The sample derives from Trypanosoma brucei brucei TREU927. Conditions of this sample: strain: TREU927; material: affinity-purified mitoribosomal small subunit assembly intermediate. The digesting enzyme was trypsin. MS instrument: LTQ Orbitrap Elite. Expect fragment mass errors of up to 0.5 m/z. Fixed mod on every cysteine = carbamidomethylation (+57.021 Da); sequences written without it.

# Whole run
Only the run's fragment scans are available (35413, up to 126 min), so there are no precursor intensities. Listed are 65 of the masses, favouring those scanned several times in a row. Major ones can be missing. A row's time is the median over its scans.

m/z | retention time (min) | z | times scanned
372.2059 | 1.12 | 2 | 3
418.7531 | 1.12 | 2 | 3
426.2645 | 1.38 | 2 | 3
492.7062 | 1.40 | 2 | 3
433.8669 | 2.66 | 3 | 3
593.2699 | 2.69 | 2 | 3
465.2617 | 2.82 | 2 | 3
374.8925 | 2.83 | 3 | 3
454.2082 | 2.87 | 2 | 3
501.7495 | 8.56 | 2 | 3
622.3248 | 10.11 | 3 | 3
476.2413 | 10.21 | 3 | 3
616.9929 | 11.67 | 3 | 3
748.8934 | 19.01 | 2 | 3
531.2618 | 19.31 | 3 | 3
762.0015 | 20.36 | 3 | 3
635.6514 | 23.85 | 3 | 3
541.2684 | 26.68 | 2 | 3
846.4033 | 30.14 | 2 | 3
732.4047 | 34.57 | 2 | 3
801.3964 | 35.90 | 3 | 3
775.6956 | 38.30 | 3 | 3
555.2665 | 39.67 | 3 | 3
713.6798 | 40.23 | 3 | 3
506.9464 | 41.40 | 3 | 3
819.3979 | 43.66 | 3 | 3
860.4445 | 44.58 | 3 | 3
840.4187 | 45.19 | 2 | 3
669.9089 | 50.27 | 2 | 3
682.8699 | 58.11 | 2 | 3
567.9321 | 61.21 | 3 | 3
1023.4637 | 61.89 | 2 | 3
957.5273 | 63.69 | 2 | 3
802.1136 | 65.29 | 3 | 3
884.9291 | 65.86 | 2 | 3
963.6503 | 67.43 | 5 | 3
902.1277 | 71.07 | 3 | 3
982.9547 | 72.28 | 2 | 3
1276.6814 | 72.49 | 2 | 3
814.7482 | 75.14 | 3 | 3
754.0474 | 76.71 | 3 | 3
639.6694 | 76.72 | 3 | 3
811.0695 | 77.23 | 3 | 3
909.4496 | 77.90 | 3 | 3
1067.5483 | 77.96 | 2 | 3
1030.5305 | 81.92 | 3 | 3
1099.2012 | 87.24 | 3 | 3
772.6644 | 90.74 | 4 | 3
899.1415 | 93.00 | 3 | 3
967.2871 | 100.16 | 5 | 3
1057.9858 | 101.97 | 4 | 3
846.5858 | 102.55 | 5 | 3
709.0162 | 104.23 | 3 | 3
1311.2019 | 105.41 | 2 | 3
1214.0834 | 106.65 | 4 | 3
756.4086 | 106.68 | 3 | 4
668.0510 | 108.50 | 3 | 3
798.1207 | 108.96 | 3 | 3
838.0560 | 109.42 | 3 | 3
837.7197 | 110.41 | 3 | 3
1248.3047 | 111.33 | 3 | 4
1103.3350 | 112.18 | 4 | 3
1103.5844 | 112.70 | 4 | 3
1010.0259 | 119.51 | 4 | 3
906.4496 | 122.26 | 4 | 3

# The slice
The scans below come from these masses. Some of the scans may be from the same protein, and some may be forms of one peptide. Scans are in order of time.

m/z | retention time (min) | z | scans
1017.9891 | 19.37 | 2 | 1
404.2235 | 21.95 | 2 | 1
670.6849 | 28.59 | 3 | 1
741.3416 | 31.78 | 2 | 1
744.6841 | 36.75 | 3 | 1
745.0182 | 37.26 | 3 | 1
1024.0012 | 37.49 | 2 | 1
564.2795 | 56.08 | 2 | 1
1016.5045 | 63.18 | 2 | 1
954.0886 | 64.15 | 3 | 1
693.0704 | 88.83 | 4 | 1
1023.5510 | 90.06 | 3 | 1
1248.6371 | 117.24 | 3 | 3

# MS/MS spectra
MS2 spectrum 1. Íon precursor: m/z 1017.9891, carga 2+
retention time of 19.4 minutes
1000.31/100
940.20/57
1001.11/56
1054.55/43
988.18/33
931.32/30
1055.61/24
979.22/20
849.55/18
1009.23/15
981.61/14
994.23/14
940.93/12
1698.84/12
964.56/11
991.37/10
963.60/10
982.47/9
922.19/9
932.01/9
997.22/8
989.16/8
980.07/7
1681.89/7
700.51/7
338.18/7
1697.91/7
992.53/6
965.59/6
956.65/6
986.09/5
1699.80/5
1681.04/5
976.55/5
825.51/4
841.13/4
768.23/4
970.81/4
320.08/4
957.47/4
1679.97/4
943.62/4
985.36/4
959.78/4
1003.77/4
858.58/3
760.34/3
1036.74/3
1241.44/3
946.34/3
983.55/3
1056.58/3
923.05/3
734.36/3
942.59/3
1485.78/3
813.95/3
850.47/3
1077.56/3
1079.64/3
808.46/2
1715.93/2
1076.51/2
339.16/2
Leading candidate: no reliable match

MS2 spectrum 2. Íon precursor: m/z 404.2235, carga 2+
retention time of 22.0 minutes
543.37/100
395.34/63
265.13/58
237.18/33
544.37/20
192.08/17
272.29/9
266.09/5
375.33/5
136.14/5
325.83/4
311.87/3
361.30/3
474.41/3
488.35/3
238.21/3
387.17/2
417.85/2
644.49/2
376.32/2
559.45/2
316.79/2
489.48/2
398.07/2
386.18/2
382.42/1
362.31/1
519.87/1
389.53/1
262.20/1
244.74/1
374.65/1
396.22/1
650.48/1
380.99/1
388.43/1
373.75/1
Leading candidate: no reliable match

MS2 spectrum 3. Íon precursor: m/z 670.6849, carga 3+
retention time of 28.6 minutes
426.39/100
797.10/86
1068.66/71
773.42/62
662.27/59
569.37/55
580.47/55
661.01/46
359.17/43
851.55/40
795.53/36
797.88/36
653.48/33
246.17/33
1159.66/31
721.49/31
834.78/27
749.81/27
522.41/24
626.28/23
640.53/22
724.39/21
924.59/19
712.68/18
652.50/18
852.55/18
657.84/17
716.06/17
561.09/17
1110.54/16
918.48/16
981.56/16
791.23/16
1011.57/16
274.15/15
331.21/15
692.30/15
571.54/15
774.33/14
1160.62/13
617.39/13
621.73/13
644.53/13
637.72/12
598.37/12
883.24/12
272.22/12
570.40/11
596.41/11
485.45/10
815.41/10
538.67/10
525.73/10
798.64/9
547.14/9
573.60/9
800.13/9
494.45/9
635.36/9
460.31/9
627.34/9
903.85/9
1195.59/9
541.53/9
Leading candidate: TGTAHTFVTAGDPNAPIIAR (prob. 99%)
Protein: RNA helicase (Tb08.10J17.450, Q581A3)
Annotation:
246.17 y2 +AR
359.17 y3 +I
640.53 y6 +API
851.55 y8 +PN
426.39 y8++
1195.59 y12
598.37 y12++
331.21 b4
815.41 b8
494.45 b10++ +TA
1159.66 b12 +GD
580.47 b12++
883.24 b18++
918.48 b19++ +A
485.45 b10-H2O++
571.54 b12-H2O++
569.37 y5 or b6
721.49 y14++ or b15++
852.55 y8 13C
1160.62 b12 13C

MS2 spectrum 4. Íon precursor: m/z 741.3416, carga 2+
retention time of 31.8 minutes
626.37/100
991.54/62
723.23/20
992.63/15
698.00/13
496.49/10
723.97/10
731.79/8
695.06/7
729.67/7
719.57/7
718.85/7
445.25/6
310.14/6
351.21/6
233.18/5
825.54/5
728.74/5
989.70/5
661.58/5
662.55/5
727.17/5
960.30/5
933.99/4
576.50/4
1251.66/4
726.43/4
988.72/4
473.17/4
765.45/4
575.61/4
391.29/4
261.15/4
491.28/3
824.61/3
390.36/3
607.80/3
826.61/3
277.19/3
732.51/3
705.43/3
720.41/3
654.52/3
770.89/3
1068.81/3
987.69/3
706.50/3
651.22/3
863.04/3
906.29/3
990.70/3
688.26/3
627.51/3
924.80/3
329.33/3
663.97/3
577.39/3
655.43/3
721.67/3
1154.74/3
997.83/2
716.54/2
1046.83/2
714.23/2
Leading candidate: ETPYPENFVEEK (prob. 70%)
Protein: NADH-ubiquinone oxidoreductase complex I subunit (Tb11.01.1690, Q383T6), if the peptide is right
Annotation:
651.22 y5
765.45 y6 +N
991.54 y8 +PE
496.49 y8++
1251.66 y10 +PY
626.37 y10++
491.28 b4
310.14 b3-H2O
473.17 b4-H2O
992.63 y8 13C

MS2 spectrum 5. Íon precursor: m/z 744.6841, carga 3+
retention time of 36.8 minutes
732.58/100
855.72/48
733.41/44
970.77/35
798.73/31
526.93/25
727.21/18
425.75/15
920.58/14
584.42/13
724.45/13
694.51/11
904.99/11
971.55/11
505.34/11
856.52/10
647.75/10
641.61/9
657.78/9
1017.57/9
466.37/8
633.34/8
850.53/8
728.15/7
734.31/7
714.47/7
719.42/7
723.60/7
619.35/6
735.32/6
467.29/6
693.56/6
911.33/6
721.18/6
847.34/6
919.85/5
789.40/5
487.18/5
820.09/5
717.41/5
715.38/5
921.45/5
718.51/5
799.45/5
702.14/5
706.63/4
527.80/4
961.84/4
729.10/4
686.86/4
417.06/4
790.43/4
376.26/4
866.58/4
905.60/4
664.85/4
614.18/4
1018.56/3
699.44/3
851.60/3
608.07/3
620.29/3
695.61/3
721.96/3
Leading candidate: EYTENLPAFDSDRPMPPPR (prob. 99%)
Protein: NADH-ubiquinone oxidoreductase complex I subunit (Tb11.01.1690, Q383T6)
Annotation:
466.37 y4
694.51 y6 +PM
850.53 y7 +R
425.75 y7++
526.93 y9++ +SD
584.42 y10++ +D
657.78 y11++ +F
693.56 y12++ +A
798.73 y14++ +LP
855.72 y15++ +N
970.77 y17++ +TE
647.75 y17+++
505.34 b4-H2O
619.35 b5-H2O
695.61 y6 13C
851.60 y7 13C

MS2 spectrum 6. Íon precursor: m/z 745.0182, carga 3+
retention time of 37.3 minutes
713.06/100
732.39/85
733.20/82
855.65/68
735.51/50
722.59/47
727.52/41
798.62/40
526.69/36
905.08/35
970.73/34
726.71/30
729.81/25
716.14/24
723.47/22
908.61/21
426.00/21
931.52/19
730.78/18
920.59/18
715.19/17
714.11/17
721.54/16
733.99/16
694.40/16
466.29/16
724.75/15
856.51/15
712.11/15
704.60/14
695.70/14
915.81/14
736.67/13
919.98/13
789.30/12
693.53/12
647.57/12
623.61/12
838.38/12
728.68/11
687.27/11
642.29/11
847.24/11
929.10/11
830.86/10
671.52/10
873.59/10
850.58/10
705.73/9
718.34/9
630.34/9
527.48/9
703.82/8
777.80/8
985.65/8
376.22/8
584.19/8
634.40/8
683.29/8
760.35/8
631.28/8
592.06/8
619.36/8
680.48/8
Leading candidate: EYTENLPAFDSDRPMPPPR picked at isotope +1 (prob. 99%)
Protein: NADH-ubiquinone oxidoreductase complex I subunit (Tb11.01.1690, Q383T6)
Annotation:
466.29 y4
694.40 y6 +PM
850.58 y7 +R
526.69 y9++ +SD
584.19 y10++ +D
693.53 y12++ +AF
798.62 y14++ +LP
855.65 y15++ +N
919.98 y16++ +E
970.73 y17++ +T
847.24 b7
634.40 b11++
376.22 b3-H2O
619.36 b5-H2O
732.39 b6-H2O

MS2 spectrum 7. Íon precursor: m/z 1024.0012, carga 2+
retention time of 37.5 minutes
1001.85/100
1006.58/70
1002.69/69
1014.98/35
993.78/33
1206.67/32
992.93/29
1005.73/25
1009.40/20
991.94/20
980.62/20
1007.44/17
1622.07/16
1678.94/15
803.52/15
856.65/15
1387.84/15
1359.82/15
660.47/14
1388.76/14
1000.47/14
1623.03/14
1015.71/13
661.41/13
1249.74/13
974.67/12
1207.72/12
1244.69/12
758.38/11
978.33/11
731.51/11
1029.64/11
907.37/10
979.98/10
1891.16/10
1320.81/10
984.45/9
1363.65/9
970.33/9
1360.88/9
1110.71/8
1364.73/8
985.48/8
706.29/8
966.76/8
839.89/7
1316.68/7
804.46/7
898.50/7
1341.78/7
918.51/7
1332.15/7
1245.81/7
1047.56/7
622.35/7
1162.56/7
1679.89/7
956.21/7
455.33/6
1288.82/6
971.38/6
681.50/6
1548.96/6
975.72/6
Leading candidate: no confident match

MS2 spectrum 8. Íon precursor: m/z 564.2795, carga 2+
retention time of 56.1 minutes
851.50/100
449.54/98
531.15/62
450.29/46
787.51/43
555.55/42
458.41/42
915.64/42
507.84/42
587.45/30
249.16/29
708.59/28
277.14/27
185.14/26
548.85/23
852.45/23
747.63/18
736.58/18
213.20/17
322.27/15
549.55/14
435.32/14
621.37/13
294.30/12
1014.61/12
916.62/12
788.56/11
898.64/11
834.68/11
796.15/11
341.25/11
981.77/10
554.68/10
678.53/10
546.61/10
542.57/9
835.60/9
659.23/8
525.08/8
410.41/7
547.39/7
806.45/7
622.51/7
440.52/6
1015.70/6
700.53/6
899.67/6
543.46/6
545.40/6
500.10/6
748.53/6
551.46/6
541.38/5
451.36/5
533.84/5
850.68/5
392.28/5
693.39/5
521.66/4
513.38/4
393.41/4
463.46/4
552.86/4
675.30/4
Leading candidate: IYDDWLFR (prob. 99%)
Protein: NADH-ubiquinone oxidoreductase complex I subunit (Tb11.01.1690, Q383T6)
Annotation:
322.27 y2 +FR
435.32 y3 +L
621.37 y4 +W
736.58 y5 +D
851.50 y6 +D
1014.61 y7 +Y
507.84 y7++
277.14 b2 +IY
392.28 b3 +D
693.39 b5 +DW
806.45 b6 +L
675.30 b5-H2O
249.16 a2
555.55 precursor-H2O++
622.51 y4 13C
852.45 y6 13C
1015.70 y7 13C

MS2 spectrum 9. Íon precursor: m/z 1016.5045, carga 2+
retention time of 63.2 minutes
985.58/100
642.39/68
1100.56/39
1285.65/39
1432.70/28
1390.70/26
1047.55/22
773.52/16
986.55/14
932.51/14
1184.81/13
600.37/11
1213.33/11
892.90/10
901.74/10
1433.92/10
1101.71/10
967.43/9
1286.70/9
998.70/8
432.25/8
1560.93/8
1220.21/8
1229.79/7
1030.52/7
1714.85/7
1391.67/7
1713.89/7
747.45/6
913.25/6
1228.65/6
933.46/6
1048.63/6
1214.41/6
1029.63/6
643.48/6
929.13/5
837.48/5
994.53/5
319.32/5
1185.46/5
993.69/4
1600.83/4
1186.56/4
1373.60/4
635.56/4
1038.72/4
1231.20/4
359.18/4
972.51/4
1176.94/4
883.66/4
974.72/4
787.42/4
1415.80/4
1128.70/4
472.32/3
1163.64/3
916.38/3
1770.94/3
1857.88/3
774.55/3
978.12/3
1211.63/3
Leading candidate: VMQLQFGQDPDMPLLGSR (prob. 99%)
Protein: NADH-ubiquinone oxidoreductase complex I subunit (Tb11.01.1690, Q383T6)
Annotation:
319.32 y3 +GSR
432.25 y4 +L
642.39 y6 +PL
773.52 y7 +M
985.58 y9 +PD
1100.56 y10 +D
1228.65 y11 +Q
1285.65 y12 +G
1432.70 y13 +F
1560.93 y14 +Q
837.48 y15++ +L
901.74 y16++ +Q
359.18 b3 +VMQ
472.32 b4 +L
600.37 b5 +Q
747.45 b6 +F
932.51 b8 +GQ
1047.55 b9 +D
1390.70 b12 +PDM
1600.83 b14 +PL
1713.89 b15 +L
1770.94 b16 +G
1857.88 b17 +S
1211.63 y11-NH3
1415.80 y13-NH3
787.42 b7-NH3
1029.63 b9-H2O
1030.52 b9-NH3
1373.60 b12-NH3
967.43 y17++ or y9-H2O
774.55 y7 13C
933.46 b8 13C
986.55 y9 13C
1048.63 b9 13C
1101.71 y10 13C
1286.70 y12 13C
1391.67 b12 13C
1714.85 b15 13C

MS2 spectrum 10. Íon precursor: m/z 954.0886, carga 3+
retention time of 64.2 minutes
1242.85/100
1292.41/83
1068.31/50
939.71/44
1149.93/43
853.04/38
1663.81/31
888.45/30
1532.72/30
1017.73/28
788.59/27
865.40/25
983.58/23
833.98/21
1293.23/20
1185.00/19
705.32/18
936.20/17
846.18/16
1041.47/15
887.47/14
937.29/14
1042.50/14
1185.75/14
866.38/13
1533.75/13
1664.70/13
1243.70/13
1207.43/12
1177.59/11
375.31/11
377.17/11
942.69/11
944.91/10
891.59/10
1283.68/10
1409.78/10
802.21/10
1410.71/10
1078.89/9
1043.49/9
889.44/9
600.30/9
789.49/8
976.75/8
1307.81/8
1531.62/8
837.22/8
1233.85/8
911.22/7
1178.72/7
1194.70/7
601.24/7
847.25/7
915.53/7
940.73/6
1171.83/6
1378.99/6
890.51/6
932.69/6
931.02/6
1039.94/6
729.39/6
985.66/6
Leading candidate: NYVDAYTRPNPCPEEYWWASWR (prob. 99%)
Protein: NADH-ubiquinone oxidoreductase complex I subunit (Tb11.01.1690, Q383T6)
Annotation:
705.32 y5
1409.78 y10
833.98 y12++ +PC
939.71 y14++ +PN
1017.73 y15++ +R
1068.31 y16++ +T
1149.93 y17++ +Y
1185.00 y18++ +A
1242.85 y19++ +D
1292.41 y20++ +V
377.17 b3 +NYV
983.58 b8
1194.70 b10 +PN
985.66 b16++
1078.89 b17++ +W
1171.83 b18++ +W
1207.43 b19++ +A
1177.59 b10-NH3
1531.62 b13-NH3
1178.72 b10-NH3 13C
1410.71 y10 13C

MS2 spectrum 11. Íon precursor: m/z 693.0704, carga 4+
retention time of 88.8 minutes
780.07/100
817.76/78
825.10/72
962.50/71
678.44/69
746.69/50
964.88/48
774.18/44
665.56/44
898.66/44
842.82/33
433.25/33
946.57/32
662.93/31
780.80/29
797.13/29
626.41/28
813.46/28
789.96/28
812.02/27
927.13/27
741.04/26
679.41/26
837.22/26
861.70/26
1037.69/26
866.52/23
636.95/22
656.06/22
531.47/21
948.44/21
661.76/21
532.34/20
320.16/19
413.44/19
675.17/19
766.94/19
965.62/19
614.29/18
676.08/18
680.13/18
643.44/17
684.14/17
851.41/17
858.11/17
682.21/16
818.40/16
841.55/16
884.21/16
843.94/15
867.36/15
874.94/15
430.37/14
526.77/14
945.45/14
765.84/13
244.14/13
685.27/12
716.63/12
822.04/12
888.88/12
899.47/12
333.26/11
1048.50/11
Leading candidate: no confident match

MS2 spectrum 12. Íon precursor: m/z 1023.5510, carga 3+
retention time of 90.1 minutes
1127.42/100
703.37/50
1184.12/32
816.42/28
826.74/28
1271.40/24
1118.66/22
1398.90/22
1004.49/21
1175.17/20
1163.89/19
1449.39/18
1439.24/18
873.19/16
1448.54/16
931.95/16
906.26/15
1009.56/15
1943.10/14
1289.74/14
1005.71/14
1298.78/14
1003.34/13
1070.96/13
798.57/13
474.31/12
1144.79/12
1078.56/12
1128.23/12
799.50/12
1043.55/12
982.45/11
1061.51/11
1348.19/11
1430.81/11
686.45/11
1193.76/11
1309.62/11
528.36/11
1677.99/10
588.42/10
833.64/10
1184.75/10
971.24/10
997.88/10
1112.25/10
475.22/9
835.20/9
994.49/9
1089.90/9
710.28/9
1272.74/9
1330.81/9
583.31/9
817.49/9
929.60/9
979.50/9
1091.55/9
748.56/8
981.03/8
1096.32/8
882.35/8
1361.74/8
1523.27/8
Leading candidate: ERVEEGDVEHSTIVGPVKGHVDVNLILK (prob. 50%)
Protein: Peroxin/Ferlin domain-containing protein (Tb08.26E13.190, Q57X24), if the peptide is right
Annotation:
1127.42 y21++
1043.55 b9
583.31 y5-NH3
1078.56 b20++ or y20++

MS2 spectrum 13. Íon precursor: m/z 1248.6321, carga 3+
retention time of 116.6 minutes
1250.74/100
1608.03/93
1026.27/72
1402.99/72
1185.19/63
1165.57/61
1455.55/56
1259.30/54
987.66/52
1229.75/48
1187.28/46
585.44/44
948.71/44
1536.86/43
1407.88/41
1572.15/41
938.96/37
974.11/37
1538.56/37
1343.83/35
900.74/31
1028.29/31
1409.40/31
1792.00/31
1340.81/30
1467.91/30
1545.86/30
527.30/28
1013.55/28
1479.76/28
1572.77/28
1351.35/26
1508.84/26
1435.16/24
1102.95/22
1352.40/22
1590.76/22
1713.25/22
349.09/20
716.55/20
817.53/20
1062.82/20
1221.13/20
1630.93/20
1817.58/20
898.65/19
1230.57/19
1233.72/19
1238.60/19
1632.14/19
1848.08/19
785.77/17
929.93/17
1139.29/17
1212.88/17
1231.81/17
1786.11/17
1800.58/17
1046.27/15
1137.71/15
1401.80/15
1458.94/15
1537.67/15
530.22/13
Leading candidate: not identified

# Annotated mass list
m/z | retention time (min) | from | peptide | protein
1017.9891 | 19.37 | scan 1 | unknown | -
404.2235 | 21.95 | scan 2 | unknown | -
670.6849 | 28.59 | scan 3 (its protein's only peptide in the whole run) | TGTAHTFVTAGDPNAPIIAR | Tb08.10J17.450 (rests on one peptide)
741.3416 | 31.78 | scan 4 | ETPYPENFVEEK (uncertain) | NADH-ubiquinone oxidoreductase complex I subunit (Q383T6), if the peptide is right
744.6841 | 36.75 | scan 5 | EYTENLPAFDSDRPMPPPR | NADH-ubiquinone oxidoreductase complex I subunit (Q383T6)
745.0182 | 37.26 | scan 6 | EYTENLPAFDSDRPMPPPR picked at isotope +1 | NADH-ubiquinone oxidoreductase complex I subunit (Q383T6)
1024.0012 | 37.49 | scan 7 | unknown | -
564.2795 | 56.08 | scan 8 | IYDDWLFR | NADH-ubiquinone oxidoreductase complex I subunit (Q383T6)
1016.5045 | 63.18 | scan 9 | VMQLQFGQDPDMPLLGSR | NADH-ubiquinone oxidoreductase complex I subunit (Q383T6)
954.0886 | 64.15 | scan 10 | NYVDAYTRPNPCPEEYWWASWR | NADH-ubiquinone oxidoreductase complex I subunit (Q383T6)
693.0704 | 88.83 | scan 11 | unknown | -
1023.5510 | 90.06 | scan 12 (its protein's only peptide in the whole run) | ERVEEGDVEHSTIVGPVKGHVDVNLILK (uncertain) | Tb08.26E13.190, if the peptide is right (rests on one peptide)
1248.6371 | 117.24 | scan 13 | unknown | -

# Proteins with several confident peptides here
- Scans 5, 6, 8, 9 and 10: 4 peptides of NADH-ubiquinone oxidoreductase complex I subunit (Tb11.01.1690, Q383T6). These scans cover residues 38-56, 65-82, 105-126 and 239-246 of its 256 residues. Scan 4 may belong here too.